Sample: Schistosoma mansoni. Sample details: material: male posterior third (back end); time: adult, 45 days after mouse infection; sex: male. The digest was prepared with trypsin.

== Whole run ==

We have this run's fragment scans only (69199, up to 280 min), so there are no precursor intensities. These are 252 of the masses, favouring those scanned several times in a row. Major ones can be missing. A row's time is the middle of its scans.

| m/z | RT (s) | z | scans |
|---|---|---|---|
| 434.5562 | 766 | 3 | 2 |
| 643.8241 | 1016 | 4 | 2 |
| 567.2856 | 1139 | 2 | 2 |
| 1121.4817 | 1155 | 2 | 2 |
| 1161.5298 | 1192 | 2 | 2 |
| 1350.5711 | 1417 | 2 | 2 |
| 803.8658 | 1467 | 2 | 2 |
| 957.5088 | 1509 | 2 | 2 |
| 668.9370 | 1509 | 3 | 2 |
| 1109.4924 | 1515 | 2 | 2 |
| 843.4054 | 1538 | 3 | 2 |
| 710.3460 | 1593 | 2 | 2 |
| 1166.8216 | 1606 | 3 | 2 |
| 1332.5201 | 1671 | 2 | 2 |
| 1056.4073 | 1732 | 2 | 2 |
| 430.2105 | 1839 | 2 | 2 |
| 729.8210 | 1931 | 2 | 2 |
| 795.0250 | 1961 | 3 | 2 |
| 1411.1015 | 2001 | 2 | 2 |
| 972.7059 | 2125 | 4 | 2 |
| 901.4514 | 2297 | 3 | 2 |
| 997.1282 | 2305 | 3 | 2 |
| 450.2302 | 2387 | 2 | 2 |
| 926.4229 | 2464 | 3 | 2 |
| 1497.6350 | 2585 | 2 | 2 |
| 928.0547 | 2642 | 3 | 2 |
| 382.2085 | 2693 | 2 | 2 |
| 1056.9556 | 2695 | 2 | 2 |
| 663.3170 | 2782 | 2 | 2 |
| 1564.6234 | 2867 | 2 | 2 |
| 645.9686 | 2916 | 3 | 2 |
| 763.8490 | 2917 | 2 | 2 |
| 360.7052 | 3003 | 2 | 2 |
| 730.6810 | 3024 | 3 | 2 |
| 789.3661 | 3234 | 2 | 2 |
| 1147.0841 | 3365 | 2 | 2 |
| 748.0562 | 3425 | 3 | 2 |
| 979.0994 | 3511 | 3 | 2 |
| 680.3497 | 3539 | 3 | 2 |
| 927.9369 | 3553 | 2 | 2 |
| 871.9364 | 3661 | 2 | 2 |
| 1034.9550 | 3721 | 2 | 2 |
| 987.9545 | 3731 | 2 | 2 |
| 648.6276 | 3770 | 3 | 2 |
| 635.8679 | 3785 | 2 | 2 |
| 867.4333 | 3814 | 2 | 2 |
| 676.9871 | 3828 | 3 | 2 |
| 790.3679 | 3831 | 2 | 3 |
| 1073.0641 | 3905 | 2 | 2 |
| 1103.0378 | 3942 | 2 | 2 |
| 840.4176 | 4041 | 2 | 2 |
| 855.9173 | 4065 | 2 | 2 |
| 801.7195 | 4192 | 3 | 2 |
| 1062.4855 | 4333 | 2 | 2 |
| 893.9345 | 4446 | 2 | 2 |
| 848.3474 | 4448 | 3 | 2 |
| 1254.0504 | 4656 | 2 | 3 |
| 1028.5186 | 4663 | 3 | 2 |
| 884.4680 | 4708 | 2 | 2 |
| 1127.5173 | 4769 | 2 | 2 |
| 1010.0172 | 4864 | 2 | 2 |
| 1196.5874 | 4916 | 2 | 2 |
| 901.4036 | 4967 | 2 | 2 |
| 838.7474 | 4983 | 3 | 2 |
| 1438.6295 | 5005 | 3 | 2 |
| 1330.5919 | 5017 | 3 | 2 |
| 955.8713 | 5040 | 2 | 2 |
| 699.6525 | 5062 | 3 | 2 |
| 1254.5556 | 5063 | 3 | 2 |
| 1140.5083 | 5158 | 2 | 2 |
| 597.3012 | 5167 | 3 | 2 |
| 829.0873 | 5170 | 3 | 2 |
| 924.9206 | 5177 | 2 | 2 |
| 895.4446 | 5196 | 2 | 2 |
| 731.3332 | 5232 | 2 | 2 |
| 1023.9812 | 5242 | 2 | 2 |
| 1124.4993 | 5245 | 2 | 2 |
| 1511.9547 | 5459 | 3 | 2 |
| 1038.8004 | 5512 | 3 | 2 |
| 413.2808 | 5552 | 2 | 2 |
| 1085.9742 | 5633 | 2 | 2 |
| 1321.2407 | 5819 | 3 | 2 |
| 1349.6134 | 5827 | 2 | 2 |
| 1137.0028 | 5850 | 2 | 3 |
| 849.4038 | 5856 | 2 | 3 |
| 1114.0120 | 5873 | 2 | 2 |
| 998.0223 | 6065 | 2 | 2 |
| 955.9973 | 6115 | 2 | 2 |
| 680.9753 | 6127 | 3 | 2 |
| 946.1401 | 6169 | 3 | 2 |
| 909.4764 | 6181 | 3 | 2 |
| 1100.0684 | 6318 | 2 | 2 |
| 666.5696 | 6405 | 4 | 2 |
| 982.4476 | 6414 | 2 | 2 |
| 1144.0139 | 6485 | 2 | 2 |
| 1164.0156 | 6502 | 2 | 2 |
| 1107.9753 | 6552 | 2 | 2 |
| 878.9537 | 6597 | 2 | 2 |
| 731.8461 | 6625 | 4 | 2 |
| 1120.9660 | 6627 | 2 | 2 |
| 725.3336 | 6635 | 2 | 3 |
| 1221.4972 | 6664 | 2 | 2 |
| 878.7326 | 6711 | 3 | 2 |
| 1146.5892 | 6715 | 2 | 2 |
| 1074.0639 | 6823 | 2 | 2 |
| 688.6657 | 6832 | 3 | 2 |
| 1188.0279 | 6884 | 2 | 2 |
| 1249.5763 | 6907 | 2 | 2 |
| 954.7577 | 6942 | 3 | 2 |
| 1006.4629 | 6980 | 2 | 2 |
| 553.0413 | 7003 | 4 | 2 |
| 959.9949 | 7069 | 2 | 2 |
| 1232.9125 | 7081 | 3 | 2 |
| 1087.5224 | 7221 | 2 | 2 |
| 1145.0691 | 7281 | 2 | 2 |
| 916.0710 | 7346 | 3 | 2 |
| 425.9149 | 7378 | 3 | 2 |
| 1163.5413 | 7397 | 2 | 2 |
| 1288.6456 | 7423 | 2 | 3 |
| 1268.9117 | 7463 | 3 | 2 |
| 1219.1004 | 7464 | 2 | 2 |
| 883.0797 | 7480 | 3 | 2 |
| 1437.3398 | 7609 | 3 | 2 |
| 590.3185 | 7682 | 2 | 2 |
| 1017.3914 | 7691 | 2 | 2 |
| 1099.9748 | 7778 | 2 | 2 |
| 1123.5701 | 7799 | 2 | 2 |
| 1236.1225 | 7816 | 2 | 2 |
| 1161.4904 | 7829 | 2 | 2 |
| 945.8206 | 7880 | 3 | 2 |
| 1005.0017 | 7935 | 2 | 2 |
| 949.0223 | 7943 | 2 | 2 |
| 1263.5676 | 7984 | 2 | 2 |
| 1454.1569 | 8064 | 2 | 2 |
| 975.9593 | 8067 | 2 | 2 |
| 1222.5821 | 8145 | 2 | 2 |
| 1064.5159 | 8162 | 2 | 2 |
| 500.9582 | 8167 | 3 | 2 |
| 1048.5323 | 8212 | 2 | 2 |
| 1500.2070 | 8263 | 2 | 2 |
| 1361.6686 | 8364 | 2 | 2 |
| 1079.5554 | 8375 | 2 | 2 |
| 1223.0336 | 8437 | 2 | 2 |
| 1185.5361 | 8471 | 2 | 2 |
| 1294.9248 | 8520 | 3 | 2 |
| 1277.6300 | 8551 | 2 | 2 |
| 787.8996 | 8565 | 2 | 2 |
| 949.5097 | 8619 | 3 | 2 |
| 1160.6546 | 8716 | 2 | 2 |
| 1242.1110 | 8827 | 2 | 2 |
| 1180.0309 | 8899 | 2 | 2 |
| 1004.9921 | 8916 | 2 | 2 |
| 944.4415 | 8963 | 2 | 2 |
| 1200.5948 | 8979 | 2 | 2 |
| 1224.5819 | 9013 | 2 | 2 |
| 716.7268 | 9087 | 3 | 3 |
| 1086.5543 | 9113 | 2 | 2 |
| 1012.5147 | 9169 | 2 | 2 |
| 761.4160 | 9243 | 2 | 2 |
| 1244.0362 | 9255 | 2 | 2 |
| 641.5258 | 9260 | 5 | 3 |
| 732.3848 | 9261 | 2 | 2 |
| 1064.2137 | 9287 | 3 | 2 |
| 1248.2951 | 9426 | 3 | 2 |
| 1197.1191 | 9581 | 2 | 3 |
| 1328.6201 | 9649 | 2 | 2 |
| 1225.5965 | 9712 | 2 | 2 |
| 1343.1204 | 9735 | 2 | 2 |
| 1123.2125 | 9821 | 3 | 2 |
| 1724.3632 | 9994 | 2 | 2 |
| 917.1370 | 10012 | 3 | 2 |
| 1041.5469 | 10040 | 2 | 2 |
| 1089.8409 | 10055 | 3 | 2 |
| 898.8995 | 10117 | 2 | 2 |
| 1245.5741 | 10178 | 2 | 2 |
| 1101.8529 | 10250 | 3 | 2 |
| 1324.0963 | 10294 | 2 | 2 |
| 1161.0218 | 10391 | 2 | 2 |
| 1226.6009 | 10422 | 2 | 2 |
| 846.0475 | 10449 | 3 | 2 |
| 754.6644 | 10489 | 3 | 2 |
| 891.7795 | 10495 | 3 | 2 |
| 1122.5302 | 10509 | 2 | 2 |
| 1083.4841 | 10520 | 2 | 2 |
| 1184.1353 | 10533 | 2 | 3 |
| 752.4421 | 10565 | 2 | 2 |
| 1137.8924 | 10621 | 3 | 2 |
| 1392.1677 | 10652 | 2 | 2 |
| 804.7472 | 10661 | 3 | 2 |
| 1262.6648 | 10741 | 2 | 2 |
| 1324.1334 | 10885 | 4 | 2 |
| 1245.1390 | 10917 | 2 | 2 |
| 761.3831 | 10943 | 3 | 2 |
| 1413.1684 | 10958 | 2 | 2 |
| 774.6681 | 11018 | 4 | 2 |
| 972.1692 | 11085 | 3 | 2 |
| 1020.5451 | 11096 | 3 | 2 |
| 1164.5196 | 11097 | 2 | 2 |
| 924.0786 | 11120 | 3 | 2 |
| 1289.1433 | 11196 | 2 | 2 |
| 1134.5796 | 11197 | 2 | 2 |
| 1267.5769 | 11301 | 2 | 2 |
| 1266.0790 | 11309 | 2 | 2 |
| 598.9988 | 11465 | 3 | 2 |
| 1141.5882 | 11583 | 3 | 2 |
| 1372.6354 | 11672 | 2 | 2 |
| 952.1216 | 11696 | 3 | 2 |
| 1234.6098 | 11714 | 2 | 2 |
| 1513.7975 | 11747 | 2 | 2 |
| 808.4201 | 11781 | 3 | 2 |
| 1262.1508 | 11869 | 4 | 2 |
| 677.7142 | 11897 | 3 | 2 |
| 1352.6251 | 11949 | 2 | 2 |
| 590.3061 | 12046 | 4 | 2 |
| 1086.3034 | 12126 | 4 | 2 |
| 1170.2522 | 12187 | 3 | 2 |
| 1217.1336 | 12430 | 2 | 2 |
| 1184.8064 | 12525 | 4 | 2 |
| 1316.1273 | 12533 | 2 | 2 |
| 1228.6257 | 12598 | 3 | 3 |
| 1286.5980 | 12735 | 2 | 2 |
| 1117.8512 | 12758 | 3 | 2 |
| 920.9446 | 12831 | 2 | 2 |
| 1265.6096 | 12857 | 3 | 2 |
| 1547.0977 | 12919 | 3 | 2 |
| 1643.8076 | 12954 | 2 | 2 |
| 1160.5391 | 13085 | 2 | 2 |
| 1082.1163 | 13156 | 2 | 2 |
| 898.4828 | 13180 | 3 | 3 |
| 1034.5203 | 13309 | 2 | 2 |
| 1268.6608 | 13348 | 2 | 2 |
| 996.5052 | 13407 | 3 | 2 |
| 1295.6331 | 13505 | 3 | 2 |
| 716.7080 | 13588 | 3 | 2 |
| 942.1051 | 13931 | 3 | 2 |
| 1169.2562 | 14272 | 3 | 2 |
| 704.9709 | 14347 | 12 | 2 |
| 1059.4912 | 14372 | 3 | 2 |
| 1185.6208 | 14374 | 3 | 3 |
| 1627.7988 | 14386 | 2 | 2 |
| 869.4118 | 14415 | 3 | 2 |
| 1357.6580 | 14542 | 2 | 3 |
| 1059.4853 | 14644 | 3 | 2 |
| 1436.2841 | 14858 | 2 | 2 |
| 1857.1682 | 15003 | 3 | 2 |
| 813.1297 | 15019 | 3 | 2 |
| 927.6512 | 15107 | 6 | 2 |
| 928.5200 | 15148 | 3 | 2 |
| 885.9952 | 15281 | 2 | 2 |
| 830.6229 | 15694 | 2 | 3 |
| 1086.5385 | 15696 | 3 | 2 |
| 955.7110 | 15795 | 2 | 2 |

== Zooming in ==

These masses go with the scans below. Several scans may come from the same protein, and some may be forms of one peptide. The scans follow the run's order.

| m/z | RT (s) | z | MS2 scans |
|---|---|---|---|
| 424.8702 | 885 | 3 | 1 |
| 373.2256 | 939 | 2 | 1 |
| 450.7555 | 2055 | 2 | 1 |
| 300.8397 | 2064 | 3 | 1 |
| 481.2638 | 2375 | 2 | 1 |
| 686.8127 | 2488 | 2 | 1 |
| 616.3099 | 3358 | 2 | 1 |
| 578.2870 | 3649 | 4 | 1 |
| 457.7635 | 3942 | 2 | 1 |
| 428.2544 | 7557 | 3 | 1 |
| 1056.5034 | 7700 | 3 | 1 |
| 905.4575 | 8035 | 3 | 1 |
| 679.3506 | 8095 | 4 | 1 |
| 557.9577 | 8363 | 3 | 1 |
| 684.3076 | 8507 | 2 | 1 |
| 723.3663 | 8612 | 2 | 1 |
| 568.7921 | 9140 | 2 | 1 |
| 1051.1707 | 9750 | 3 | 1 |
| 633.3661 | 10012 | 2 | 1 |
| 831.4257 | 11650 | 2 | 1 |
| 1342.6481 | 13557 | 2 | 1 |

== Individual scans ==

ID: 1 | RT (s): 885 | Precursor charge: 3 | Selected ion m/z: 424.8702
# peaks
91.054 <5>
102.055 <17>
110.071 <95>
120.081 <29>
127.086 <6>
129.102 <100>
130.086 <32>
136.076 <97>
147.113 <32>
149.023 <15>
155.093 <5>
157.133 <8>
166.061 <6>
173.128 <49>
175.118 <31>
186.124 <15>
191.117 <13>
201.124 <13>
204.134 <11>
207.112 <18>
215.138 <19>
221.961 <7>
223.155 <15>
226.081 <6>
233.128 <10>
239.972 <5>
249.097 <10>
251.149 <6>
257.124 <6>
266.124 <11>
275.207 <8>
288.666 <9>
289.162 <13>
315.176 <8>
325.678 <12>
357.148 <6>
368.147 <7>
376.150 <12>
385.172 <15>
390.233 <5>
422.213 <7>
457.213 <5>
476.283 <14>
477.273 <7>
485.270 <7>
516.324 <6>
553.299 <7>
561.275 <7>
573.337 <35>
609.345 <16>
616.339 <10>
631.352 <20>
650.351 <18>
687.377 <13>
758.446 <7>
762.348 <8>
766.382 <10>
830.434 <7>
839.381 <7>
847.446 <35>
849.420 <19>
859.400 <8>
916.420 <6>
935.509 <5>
Ion assignments: -
ID: no peptide assigned

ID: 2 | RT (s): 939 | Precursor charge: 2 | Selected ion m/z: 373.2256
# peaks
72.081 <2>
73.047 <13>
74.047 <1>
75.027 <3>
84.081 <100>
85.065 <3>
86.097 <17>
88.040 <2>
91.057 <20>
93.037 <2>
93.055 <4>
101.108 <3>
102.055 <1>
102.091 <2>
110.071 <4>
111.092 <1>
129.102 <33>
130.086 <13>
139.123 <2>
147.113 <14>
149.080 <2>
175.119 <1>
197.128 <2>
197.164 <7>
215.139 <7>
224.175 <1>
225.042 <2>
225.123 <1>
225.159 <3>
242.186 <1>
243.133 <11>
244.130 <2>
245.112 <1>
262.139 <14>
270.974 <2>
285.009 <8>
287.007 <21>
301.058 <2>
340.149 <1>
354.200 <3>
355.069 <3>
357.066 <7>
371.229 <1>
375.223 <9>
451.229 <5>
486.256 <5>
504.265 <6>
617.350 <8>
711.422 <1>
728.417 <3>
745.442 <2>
Ion assignments:
y1 +K: 147.113
y2 +D: 262.139
y3 +L: 375.223
b4: 371.229
y1-H2O: 129.102
y1-NH3: 130.086
y2-H2O: 244.130
y2-NH3: 245.112
p: 745.442
V immonium: 72.081
K-NH3 immonium: 84.081
L/I immonium: 86.097
D immonium: 88.040
K immonium: 101.108
ID: TVLGLDK (80%); alternatively AIVSLDK (10%)
Another sequence also explains some of the peaks.
Protein: XPG_I_2 domain-containing protein (A0A3Q0KP61), if the peptide is right

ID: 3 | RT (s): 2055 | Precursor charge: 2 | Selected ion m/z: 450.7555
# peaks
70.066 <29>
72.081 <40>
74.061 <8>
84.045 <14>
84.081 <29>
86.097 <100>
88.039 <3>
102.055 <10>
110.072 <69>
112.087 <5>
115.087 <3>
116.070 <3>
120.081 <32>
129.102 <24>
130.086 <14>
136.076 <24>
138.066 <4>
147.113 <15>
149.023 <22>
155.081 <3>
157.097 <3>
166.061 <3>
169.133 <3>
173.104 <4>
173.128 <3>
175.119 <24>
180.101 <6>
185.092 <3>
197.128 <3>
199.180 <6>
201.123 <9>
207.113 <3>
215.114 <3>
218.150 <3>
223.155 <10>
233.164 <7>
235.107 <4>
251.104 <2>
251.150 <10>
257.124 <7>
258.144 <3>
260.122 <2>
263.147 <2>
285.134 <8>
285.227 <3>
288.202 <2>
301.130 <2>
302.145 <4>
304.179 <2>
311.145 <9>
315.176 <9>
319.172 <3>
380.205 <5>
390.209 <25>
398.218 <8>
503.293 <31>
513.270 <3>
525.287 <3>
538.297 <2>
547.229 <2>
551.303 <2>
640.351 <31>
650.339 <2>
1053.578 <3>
Ion assignments:
y1 +R: 175.119
y3 +SG: 319.172
y4 +A: 390.209
y5 +L: 503.293
y6 +H: 640.351
b3 +LFH: 398.218
y2-NH3: 215.114
y3-NH3: 302.145
b3-H2O: 380.205
a2: 233.164
int HL-CO: 223.155
int HL: 251.150
int FH: 285.134
L/I immonium: 86.097
H immonium: 110.072
R-NH3 immonium: 112.087
F immonium: 120.081
ID: LFHLASGR (99%)
Protein: Adenylate kinase 2 (Smp_061940, A0A3Q0KGQ7)

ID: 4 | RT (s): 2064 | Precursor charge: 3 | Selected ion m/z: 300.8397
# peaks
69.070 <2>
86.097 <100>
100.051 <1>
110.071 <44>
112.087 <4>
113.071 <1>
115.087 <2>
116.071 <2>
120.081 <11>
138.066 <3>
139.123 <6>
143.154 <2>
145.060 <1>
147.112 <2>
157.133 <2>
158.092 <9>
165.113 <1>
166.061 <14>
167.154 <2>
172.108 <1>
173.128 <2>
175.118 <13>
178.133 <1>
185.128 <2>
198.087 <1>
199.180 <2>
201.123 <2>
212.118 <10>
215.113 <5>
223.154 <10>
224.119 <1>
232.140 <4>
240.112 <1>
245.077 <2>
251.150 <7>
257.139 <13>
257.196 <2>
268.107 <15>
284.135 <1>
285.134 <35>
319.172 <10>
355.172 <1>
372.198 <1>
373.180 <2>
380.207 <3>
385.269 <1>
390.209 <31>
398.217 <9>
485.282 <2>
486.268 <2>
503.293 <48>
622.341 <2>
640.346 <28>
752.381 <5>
Same neutral mass as scan 3, in a different charge state and at about the same time. Recurring here: that scan's b3, y1, y3, y4, y5 and y6.
Ion assignments:
y1 +R: 175.118
y2 +G: 232.140
y3 +S: 319.172
y4 +A: 390.209
y5 +L: 503.293
y6 +H: 640.346
b3 +LFH: 398.217
y1-NH3: 158.092
y2-NH3: 215.113
y4-H2O: 372.198
y4-NH3: 373.180
y5-H2O: 485.282
y5-NH3: 486.268
y6-H2O: 622.341
b3-H2O: 380.207
int SG: 145.060
int LA-CO: 157.133
int LA: 185.128
int HL-CO: 223.154
int HL: 251.150
int FH-CO: 257.139
int FH: 285.134
L/I immonium: 86.097
H immonium: 110.071
R-NH3 immonium: 112.087
F immonium: 120.081
ID: LFHLASGR (99%)
Protein: Adenylate kinase 2 (Smp_061940, A0A3Q0KGQ7)

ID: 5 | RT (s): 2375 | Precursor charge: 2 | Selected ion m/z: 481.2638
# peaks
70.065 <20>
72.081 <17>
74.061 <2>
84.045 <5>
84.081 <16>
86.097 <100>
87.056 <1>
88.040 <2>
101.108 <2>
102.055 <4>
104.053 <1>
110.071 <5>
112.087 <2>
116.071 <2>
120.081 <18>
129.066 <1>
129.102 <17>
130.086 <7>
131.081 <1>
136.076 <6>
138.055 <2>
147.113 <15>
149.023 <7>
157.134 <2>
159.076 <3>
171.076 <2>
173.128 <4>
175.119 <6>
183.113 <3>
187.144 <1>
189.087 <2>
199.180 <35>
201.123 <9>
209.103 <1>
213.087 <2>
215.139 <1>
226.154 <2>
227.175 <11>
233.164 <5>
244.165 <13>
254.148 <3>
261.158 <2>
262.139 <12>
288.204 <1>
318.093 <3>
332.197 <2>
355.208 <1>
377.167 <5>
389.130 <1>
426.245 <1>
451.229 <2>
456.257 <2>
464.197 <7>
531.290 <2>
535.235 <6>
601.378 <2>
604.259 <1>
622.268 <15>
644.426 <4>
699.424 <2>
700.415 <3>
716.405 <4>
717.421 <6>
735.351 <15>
Ion assignments:
y1 +K: 147.113
y2 +D: 262.139
y3 +D: 377.167
y4 +S: 464.197
y5 +A: 535.235
y6 +S: 622.268
y7 +L: 735.351
b2 +LL: 227.175
y1-H2O: 129.102
y1-NH3: 130.086
y6-H2O: 604.259
a2: 199.180
int SA-CO: 131.081
int SA: 159.076
int LS-CO: 173.128
int LS-H2O: 183.113
int LS: 201.123
int SDD: 318.093
int ASDD: 389.130
K-NH3 immonium: 84.081
L/I immonium: 86.097
D immonium: 88.040
K immonium: 101.108
ID: LLLSASDDK (99%)
Protein: Lissencephaly-1 homolog (Smp_129340, C4Q0P6)

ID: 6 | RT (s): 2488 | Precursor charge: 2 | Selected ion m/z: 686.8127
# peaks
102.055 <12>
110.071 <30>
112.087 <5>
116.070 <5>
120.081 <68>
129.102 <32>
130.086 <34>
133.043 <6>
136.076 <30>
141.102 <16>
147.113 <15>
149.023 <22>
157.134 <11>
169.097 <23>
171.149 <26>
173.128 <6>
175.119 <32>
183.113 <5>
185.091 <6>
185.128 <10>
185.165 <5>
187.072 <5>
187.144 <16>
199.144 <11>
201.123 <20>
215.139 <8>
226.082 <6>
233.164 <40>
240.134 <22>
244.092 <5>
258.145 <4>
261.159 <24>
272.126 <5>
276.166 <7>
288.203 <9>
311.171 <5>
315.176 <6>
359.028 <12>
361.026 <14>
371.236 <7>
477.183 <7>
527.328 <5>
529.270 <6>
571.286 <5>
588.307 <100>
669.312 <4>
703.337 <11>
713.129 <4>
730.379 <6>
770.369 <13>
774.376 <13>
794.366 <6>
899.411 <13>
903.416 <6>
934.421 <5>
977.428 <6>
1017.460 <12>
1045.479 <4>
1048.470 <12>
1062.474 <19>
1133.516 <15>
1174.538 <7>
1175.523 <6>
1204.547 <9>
Ion assignments:
y1 +K: 147.113
y7: 794.366
b2 +FL: 261.159
y1-H2O: 129.102
y1-NH3: 130.086
y10-CH4SO: 1048.470
a2: 233.164
F immonium: 120.081
C(cam) immonium: 133.043
ID: FLASC(cam)SADM(ox)QVK (90%)
Protein: Lissencephaly-1 homolog (Smp_129340, C4Q0P6)

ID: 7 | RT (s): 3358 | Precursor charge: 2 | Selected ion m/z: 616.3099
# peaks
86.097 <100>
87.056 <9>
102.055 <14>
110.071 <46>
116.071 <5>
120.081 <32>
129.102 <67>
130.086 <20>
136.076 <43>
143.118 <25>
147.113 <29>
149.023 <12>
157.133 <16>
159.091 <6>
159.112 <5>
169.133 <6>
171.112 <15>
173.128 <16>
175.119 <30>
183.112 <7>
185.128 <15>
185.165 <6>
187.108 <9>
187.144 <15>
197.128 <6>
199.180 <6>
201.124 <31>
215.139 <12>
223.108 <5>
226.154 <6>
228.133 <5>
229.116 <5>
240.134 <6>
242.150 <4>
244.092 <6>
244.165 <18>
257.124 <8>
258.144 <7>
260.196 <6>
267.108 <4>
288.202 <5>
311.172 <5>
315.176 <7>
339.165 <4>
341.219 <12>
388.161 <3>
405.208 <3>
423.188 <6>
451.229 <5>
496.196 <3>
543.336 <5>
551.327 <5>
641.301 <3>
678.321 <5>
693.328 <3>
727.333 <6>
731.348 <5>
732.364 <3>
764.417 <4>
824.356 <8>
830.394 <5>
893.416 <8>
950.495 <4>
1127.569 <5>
Ion assignments:
y1 +K: 147.113
y2 +P: 244.165
y3 +P: 341.219
b3 +SYH: 388.161
y1-H2O: 129.102
y1-NH3: 130.086
y2-H2O: 226.154
y9-NH3: 1127.569
a2: 223.108
L/I immonium: 86.097
N immonium: 87.056
E immonium: 102.055
H immonium: 110.071
F immonium: 120.081
Y immonium: 136.076
ID: SYHELFNPPK (90%)
Protein: Adenylate kinase 2 (Smp_061940, A0A3Q0KGQ7)

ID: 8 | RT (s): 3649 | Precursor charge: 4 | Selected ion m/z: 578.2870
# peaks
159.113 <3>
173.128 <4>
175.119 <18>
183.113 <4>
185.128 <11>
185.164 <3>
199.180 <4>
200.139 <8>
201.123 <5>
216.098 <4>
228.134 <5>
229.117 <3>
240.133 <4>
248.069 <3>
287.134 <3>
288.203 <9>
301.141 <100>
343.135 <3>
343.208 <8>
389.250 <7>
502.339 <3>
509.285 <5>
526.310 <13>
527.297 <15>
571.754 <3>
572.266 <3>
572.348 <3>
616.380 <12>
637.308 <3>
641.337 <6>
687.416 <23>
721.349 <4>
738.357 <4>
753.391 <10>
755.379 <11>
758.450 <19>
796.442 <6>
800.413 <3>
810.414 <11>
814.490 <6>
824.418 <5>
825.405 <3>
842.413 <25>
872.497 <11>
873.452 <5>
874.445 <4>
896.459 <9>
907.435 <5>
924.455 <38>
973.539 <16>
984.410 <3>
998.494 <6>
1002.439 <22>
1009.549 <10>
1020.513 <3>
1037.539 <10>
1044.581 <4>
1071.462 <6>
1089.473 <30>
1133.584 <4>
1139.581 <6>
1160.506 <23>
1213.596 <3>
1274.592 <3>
Ion assignments:
y1 +R: 175.119
y2 +I: 288.203
y3 +T: 389.250
y4 +H: 526.310
y5 +D: 641.337
y6 +N: 755.379
y7 +S: 842.413
y8 +C(cam): 1002.439
y9 +S: 1089.473
y10 +A: 1160.506
y11++ +L: 637.308
b3 +SVR: 343.208
b5 +PS: 527.297
b7 +PE: 753.391
b8 +G: 810.414
b9 +N: 924.455
b10 +L: 1037.539
y6-NH3: 738.357
y9-H2O: 1071.462
y10-H2O++: 571.754
b5-H2O: 509.285
b9-NH3: 907.435
b10-NH3: 1020.513
b11-NH3: 1133.584
a2: 159.113
a9: 896.459
a10: 1009.549
int LA: 185.128
int NL-CO: 200.139
int NL: 228.134
int SC(cam): 248.069
ID: SVRPSPEGNLLASC(cam)SNDHTIR (99%)
Protein: Lissencephaly-1 homolog (Smp_129340, C4Q0P6)

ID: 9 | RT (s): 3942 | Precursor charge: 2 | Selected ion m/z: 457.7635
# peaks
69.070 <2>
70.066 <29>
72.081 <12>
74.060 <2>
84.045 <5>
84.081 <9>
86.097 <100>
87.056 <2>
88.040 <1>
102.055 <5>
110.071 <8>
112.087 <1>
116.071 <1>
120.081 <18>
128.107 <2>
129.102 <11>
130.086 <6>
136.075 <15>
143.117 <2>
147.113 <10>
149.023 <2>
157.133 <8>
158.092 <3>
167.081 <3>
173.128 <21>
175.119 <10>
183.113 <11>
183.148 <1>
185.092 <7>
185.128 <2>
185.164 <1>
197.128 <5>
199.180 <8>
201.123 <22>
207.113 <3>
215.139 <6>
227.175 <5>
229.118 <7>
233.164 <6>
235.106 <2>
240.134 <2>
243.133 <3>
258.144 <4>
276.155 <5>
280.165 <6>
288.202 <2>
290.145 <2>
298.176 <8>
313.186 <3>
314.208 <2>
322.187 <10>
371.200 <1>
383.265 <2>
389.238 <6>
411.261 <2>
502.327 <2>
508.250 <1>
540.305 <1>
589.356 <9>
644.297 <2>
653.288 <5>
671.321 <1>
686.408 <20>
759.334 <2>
Ion assignments:
y1 +K: 147.113
y2 +E: 276.155
y3 +L: 389.238
y4 +I: 502.327
y5 +S: 589.356
y6 +P: 686.408
b2 +LD: 229.118
y1-H2O: 129.102
y1-NH3: 130.086
y2-H2O: 258.144
a2: 201.123
a3: 298.176
int PS-H2O: 167.081
int PS: 185.092
int IL-CO: 199.180
int LE-CO: 215.139
int IL: 227.175
int LE: 243.133
int SIL: 314.208
int PSIL: 411.261
int PSILE: 540.305
P immonium: 70.066
E-H2O immonium: 84.045
K-NH3 immonium: 84.081
L/I immonium: 86.097
D immonium: 88.040
E immonium: 102.055
ID: LDPSILEK (99%)
Protein: Adenylate kinase 2 (Smp_061940, A0A3Q0KGQ7)

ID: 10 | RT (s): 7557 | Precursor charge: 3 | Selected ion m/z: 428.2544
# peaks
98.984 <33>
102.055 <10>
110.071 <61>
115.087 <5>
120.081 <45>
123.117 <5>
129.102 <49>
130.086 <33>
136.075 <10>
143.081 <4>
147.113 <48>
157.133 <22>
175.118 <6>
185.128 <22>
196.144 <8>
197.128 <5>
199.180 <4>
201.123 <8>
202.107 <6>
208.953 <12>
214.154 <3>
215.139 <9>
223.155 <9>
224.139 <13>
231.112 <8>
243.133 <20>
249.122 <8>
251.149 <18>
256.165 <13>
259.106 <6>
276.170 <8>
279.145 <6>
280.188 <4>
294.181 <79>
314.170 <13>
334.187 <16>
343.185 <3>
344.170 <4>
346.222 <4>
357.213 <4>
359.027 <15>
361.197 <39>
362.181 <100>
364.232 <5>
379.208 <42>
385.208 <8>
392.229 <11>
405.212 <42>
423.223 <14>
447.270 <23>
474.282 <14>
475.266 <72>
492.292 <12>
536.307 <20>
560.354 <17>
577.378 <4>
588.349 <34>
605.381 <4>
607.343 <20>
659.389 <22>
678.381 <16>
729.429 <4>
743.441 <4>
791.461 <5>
Ion assignments:
y1 +K: 147.113
y2 +F: 294.181
y3 +E: 423.223
y4 +L: 536.307
y5 +A: 607.343
y6 +A: 678.381
y7 +L: 791.461
b3 +QIH: 379.208
b4 +L: 492.292
b5 +L: 605.381
y1-H2O: 129.102
y1-NH3: 130.086
y2-H2O: 276.170
y3-H2O: 405.212
b2-H2O: 224.139
b3-H2O: 361.197
b3-NH3: 362.181
b4-H2O: 474.282
b4-NH3: 475.266
b5-NH3: 588.349
b6-NH3: 659.389
a2: 214.154
a5: 577.378
int AA-CO: 115.087
int AA: 143.081
int LA-CO: 157.133
int LA: 185.128
int LE-CO: 215.139
int IH-CO: 223.155
int LE: 243.133
int IH: 251.149
int LAA: 256.165
int ALE: 314.170
int IHL: 364.232
int AALE: 385.208
E immonium: 102.055
H immonium: 110.071
F immonium: 120.081
ID: QIHLLAALEFK (99%)
Protein: Adenylate kinase 2 (Smp_061940, A0A3Q0KGQ7)

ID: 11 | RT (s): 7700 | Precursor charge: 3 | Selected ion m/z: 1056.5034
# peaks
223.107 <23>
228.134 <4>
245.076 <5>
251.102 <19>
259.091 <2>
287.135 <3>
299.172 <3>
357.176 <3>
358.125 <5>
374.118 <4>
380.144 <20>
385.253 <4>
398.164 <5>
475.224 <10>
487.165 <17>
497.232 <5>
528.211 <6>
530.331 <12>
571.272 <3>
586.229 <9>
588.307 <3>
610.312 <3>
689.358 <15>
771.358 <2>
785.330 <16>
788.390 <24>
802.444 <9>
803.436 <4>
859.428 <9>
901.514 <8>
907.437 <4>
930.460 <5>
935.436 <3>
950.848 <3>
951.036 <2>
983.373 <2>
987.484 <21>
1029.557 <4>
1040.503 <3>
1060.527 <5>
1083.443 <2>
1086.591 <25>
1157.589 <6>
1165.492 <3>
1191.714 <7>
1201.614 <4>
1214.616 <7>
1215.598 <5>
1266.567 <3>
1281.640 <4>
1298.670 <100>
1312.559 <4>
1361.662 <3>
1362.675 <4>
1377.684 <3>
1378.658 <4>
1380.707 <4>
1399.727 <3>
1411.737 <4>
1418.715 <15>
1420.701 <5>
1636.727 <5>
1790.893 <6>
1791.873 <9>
Ion assignments:
y8: 788.390
y9 +A: 859.428
y10 +A: 930.460
y11 +G: 987.484
y13 +VA: 1157.589
y14 +G: 1214.616
y15 +F: 1361.662
y16 +G: 1418.715
b2 +LN: 228.134
b3 +E: 357.176
b14: 1636.727
y8-NH3: 771.358
y12-H2O: 1040.503
y15 isotope: 1362.675
ID: LNEAEKEFQSM(ox)QNAIGFGVAGAAPGSGLSDR (90%)
Protein: Lissencephaly-1 homolog (Smp_129340, C4Q0P6)

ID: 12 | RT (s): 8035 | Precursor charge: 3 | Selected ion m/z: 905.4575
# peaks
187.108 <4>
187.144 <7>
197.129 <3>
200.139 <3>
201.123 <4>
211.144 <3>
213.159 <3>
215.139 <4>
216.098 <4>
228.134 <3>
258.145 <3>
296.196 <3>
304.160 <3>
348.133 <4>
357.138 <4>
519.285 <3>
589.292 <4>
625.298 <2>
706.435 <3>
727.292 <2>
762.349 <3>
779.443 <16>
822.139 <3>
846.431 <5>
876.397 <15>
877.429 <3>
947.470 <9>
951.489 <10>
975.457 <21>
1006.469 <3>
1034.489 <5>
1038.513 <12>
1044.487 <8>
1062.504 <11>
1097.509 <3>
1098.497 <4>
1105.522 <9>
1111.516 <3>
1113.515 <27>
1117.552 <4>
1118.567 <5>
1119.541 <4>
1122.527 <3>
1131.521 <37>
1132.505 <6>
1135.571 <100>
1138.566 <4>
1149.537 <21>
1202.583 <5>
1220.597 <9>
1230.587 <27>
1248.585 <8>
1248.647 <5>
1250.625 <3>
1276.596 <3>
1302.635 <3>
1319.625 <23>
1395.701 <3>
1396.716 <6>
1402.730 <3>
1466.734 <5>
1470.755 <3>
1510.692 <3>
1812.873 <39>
Ion assignments:
y5: 519.285
y7 +FL: 779.443
y9 +GD: 951.489
y10 +S: 1038.513
y11 +P: 1135.571
y12 +L: 1248.647
y13 +F: 1395.701
y24++: 1250.625
b2 +TL: 215.139
b6: 625.298
b7 +H: 762.349
b8 +N: 876.397
b9 +V: 975.457
b10 +S: 1062.504
b11 +S: 1149.537
b12 +V: 1248.585
b13 +A: 1319.625
y8-NH3: 877.429
y11-H2O: 1117.552
y11-NH3: 1118.567
b2-H2O: 197.129
b10-H2O: 1044.487
b11-H2O: 1131.521
b11-NH3: 1132.505
b12-H2O: 1230.587
a2: 187.144
a9: 947.470
a12: 1220.597
int VS: 187.108
int LP: 211.144
int LV: 213.159
int SVA: 258.145
int PSGD: 357.138
ID: TLTGHDHNVSSVAFLPSGDFLVSASR (99%)
Protein: Lissencephaly-1 homolog (Smp_129340, C4Q0P6)

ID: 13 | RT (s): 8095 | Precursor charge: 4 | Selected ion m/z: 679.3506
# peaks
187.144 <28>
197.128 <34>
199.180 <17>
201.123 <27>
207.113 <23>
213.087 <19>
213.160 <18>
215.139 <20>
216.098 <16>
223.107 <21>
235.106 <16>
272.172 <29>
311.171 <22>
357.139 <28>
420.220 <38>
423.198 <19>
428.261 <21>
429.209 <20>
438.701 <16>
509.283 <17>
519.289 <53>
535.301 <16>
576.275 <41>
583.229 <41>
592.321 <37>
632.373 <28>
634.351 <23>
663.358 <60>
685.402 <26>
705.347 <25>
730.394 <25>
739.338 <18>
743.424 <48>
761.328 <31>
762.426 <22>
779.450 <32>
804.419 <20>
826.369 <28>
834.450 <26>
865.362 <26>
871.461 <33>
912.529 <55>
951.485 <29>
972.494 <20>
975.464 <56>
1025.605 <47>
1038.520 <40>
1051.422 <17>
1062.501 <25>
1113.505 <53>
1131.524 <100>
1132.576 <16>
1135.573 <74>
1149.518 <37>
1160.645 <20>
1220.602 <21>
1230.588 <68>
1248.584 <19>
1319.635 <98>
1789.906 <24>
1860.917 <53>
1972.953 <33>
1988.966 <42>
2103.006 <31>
Same neutral mass as scan 12, at another charge. The peaks in common include scan 12's b10, b11, b12, b13, y5, y9, y10 and y11.
Ion assignments:
y4: 420.220
y5 +V: 519.289
y6 +L: 632.373
y9 +GDF: 951.485
y10 +S: 1038.520
y11 +P: 1135.573
b2 +TL: 215.139
b8++: 438.701
b9 +V: 975.464
b10 +S: 1062.501
b11 +S: 1149.518
b12 +V: 1248.584
b13 +A: 1319.635
b2-H2O: 197.128
b11-H2O: 1131.524
b12-H2O: 1230.588
a2: 187.144
a12: 1220.602
int PSGD: 357.139
ID: TLTGHDHNVSSVAFLPSGDFLVSASR (90%)
Protein: Lissencephaly-1 homolog (Smp_129340, C4Q0P6)

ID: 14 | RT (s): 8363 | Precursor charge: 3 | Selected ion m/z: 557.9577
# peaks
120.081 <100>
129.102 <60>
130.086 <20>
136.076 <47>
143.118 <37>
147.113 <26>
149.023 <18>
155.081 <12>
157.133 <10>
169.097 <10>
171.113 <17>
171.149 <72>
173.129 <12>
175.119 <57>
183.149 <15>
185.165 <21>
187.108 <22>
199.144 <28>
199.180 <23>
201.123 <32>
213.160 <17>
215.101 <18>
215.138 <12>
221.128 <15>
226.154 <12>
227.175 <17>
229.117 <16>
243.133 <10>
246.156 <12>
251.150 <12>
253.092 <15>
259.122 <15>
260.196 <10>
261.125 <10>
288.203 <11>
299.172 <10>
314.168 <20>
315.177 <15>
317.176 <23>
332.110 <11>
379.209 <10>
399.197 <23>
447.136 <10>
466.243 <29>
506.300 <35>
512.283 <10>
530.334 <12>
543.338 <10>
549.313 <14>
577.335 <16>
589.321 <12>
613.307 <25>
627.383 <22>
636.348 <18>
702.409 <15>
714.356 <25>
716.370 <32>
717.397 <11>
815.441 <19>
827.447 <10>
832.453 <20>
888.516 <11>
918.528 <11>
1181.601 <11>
Ion assignments:
y1 +K: 147.113
y3 +HD: 399.197
y4 +L: 512.283
y6 +GF: 716.370
y7 +V: 815.441
b2 +VV: 199.144
y1-H2O: 129.102
y1-NH3: 130.086
a2: 171.149
int VVD: 314.168
int DTD: 332.110
int DTDD: 447.136
F immonium: 120.081
ID: VVVDTDDLVGFLHDK (90%)
Protein: XPG_I_2 domain-containing protein (A0A3Q0KP61)

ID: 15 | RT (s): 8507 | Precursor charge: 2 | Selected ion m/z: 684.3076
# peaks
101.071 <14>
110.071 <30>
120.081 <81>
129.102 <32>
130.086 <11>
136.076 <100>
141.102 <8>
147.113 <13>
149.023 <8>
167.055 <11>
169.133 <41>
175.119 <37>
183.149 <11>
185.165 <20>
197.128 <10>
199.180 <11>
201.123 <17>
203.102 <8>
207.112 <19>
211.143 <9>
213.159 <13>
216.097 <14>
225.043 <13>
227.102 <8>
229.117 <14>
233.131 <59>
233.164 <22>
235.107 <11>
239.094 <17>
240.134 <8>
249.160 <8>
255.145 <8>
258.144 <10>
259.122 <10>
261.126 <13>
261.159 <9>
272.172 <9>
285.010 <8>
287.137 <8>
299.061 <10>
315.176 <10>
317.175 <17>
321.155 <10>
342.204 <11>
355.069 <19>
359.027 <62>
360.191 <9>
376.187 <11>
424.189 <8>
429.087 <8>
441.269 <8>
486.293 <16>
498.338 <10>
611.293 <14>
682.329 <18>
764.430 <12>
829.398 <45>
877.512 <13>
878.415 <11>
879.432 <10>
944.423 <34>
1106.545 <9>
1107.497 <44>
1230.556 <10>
Ion assignments:
y1 +R: 175.119
y4 +SWY: 611.293
y5 +A: 682.329
y6 +F: 829.398
y7 +D: 944.423
y8 +Y: 1107.497
b2 +M(ox)L: 261.126
b3 +Y: 424.189
y2-NH3: 321.155
b2-CH4SO: 197.128
b3-CH4SO: 360.191
a2: 233.131
F immonium: 120.081
Y immonium: 136.076
ID: M(ox)LYDFASWYR (99%)
Protein: Adenylate kinase 2 (Smp_061940, A0A3Q0KGQ7)

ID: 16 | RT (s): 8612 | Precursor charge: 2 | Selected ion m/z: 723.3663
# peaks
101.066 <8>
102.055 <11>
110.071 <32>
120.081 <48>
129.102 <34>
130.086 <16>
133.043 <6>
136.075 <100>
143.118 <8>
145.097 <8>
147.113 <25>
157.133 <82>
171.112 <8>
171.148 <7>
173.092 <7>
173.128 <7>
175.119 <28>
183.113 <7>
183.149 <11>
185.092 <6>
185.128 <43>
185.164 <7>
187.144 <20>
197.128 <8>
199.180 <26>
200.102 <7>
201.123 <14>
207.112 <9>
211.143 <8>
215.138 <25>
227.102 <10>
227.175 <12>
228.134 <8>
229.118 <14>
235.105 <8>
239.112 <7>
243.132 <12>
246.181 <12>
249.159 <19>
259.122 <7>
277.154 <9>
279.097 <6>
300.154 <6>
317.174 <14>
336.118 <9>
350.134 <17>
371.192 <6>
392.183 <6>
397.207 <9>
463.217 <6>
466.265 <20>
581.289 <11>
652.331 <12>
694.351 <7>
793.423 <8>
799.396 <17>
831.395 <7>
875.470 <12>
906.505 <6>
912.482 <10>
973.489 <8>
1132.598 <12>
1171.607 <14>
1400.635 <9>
Ion assignments:
y1 +K: 147.113
y2 +V: 246.181
y4 +GY: 466.265
y5 +N(deam): 581.289
y6 +A: 652.331
y7 +F: 799.396
y8 +L: 912.482
b2 +AI: 185.128
b4 +AD: 371.192
y1-H2O: 129.102
y1-NH3: 130.086
a2: 157.133
int YL-CO: 249.159
int YL: 277.154
int DY: 279.097
int IAD: 300.154
int N(deam)GY: 336.118
int ADY: 350.134
int DYL: 392.183
int IADY: 463.217
F immonium: 120.081
Y immonium: 136.075
ID: AIADYLFAN(deam)GYVK (99%)
Protein: Lissencephaly-1 homolog (Smp_129340, C4Q0P6)

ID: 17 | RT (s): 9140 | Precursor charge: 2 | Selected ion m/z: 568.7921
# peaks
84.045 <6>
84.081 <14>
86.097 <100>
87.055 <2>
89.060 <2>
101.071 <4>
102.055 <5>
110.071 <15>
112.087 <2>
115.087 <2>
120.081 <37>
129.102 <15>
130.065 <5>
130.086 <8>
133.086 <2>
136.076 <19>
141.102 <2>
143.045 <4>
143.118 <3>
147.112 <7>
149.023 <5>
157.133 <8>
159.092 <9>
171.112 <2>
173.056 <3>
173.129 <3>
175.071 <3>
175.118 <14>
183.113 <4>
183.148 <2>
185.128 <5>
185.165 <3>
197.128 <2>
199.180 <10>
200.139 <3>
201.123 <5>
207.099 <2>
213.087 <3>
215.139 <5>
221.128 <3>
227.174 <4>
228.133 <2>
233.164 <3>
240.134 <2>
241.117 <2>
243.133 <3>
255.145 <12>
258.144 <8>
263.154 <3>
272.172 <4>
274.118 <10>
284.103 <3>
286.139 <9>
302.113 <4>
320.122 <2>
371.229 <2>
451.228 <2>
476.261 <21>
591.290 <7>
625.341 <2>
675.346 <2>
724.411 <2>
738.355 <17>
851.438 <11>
Ion assignments:
y1 +R: 175.118
y2 +P: 272.172
y4 +GF: 476.261
y5 +D: 591.290
y6 +F: 738.355
y7 +L: 851.438
b2 +N(deam)G: 173.056
b3 +L: 286.139
y2-NH3: 255.145
a3: 258.144
int GL-CO: 143.118
int GL: 171.112
int LL-CO: 199.180
int LL: 227.174
int FDG: 320.122
L/I immonium: 86.097
R-NH3 immonium: 112.087
F immonium: 120.081
ID: N(deam)GLLFDGFPR (98%)
Protein: Adenylate kinase 2 (Smp_061940, A0A3Q0KGQ7)

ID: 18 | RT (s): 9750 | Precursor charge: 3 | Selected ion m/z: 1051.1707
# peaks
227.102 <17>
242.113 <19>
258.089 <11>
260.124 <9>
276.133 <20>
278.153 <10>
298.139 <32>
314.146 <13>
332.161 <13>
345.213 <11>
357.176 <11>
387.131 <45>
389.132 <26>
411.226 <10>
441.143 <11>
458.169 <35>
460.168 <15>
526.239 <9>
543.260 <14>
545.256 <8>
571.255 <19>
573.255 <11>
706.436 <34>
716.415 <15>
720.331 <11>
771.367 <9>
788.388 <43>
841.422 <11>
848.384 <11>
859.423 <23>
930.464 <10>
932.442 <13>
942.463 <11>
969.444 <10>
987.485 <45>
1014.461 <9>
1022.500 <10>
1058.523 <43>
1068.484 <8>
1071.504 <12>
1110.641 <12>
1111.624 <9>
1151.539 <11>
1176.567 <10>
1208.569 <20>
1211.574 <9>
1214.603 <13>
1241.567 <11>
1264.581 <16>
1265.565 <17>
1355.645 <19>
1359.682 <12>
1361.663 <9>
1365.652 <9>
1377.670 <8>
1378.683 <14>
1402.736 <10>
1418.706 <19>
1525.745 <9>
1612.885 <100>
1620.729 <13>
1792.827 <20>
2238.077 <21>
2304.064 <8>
Against scan 11, the neutral mass is about 16.00 Da lighter. Recurring here: that scan's b3, y8, y9, y10, y11, y14, y15 and y16. Moved by the same mass: scan 11's b14 to 1620.729.
Ion assignments:
y8: 788.388
y9 +A: 859.423
y10 +A: 930.464
y11 +G: 987.485
y12 +A: 1058.523
y14 +GV: 1214.603
y15 +F: 1361.663
y16 +G: 1418.706
b3 +LNE: 357.176
b9++: 545.256
b10 +S: 1176.567
b14: 1620.729
b17++ +IGF: 969.444
y8-NH3: 771.367
y9-H2O: 841.422
b9-H2O: 1071.504
int PGS: 242.113
int QNA: 314.146
ID: LNEAEKEFQSMQNAIGFGVAGAAPGSGLSDR (90%)
Protein: Lissencephaly-1 homolog (Smp_129340, C4Q0P6)

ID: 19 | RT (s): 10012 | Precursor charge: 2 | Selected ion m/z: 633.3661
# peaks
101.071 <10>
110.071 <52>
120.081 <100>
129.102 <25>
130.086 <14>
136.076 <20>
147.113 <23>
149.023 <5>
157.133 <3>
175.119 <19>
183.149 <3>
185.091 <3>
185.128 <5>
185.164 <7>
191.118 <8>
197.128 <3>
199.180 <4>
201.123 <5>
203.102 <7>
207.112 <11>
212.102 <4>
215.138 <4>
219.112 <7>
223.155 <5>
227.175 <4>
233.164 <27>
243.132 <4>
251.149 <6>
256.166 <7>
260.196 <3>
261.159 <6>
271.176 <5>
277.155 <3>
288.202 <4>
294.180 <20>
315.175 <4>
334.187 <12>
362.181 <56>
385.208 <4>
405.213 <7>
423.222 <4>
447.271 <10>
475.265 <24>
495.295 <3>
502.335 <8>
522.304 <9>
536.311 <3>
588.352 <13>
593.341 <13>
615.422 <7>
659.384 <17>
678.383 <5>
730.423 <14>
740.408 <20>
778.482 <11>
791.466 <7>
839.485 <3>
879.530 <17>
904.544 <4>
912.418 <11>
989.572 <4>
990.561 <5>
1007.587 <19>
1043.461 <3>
Compared with scan 10, the neutral mass is about 17.02 Da lighter. The peaks in common include scan 10's y1, y2, y3, y4, y6 and y7. Moved by the same mass: scan 10's b3 to 362.181, b4 to 475.265, b5 to 588.352.
Ion assignments:
y1 +K: 147.113
y2 +F: 294.180
y3 +E: 423.222
y4 +L: 536.311
y6 +AA: 678.383
y7 +L: 791.466
y8 +L: 904.544
b3 +(pyro)-QIH: 362.181
b4 +L: 475.265
b5 +L: 588.352
b6 +A: 659.384
b7 +A: 730.423
y1-H2O: 129.102
y1-NH3: 130.086
y2-NH3: 277.155
y3-H2O: 405.213
b2-H2O: 207.112
a2: 197.128
a3: 334.187
a4: 447.271
int LA-CO: 157.133
int LA: 185.128
int LL-CO: 199.180
int LE-CO: 215.138
int IH-CO: 223.155
int LL: 227.175
int LE: 243.132
int IH: 251.149
int LAA: 256.166
int AALE: 385.208
Q immonium: 101.071
H immonium: 110.071
F immonium: 120.081
ID: (pyro)-QIHLLAALEFK (99%)
Protein: Adenylate kinase 2 (Smp_061940, A0A3Q0KGQ7)

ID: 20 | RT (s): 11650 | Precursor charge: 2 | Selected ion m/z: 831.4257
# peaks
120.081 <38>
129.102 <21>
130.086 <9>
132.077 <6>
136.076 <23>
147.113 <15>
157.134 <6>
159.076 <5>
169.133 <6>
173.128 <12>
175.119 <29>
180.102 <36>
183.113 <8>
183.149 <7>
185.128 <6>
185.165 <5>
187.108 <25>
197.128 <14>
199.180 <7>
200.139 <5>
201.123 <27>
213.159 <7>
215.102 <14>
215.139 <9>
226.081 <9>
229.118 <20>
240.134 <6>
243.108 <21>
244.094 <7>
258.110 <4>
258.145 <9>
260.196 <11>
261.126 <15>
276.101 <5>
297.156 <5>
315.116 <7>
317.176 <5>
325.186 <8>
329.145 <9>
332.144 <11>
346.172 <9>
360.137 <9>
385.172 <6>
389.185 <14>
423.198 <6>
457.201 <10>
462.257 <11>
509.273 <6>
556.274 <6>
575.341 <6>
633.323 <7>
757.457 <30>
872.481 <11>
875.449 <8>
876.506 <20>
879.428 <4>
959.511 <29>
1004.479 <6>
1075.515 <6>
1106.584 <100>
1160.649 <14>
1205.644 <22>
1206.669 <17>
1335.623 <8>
Ion assignments:
y1 +R: 175.119
y6: 757.457
y7 +D: 872.481
y8 +S: 959.511
y9 +F: 1106.584
y10 +V: 1205.644
b2 +DV: 215.102
b3 +N: 329.145
b4 +Q: 457.201
b5 +V: 556.274
a2: 187.108
F immonium: 120.081
ID: DVNQVFSDIQELVR (99%)
Protein: Adenylate kinase 2 (Smp_061940, A0A3Q0KGQ7)

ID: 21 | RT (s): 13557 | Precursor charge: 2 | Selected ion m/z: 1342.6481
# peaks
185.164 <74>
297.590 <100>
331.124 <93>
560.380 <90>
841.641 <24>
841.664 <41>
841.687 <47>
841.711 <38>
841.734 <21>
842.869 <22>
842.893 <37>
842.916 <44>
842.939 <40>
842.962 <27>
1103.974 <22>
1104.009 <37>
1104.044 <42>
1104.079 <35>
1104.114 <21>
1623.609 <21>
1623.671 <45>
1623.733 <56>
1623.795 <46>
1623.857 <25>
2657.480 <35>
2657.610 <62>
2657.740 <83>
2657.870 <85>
Ion assignments: -
ID: no peptide assigned

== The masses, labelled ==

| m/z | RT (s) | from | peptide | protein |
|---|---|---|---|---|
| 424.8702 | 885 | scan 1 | no label | - |
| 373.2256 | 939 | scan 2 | TVLGLDK (uncertain) | XPG_I_2 domain-containing protein (A0A3Q0KP61), if the peptide is right |
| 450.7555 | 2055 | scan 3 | LFHLASGR | Smp_061940 |
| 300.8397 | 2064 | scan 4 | LFHLASGR | Smp_061940 |
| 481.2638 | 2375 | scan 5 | LLLSASDDK | Smp_129340 |
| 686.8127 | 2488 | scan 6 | FLASC(cam)SADM(ox)QVK | Smp_129340 |
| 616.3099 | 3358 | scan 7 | SYHELFNPPK | Smp_061940 |
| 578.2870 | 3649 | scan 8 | SVRPSPEGNLLASC(cam)SNDHTIR | Smp_129340 |
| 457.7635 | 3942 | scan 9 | LDPSILEK | Smp_061940 |
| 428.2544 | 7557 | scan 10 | QIHLLAALEFK | Smp_061940 |
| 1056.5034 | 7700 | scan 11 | LNEAEKEFQSM(ox)QNAIGFGVAGAAPGSGLSDR | Smp_129340 |
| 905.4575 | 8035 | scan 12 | TLTGHDHNVSSVAFLPSGDFLVSASR | Smp_129340 |
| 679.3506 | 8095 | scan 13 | TLTGHDHNVSSVAFLPSGDFLVSASR | Smp_129340 |
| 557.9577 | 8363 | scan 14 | VVVDTDDLVGFLHDK | XPG_I_2 domain-containing protein (A0A3Q0KP61) |
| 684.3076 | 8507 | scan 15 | M(ox)LYDFASWYR | Smp_061940 |
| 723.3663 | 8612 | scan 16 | AIADYLFAN(deam)GYVK | Smp_129340 |
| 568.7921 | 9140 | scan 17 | N(deam)GLLFDGFPR | Smp_061940 |
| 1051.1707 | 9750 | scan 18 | LNEAEKEFQSMQNAIGFGVAGAAPGSGLSDR | Smp_129340 |
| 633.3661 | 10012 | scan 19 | (pyro)-QIHLLAALEFK | Smp_061940 |
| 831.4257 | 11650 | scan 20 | DVNQVFSDIQELVR | Smp_061940 |
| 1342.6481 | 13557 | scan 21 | no label | - |

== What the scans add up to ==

- Scans 3, 4, 7, 9, 10, 15, 17, 19 and 20: 7 peptides of Adenylate kinase 2 (Smp_061940, A0A3Q0KGQ7). These scans cover residues 1-10, 98-107, 123-141, 147-164 and 219-232 of its 239 residues.
- Scans 5, 6, 8, 11, 12, 13, 16 and 18: 6 peptides of Lissencephaly-1 homolog (Smp_129340, C4Q0P6). These scans cover residues 14-26, 70-100, 178-189, 201-226, 253-273 and 359-367 of its 417 residues.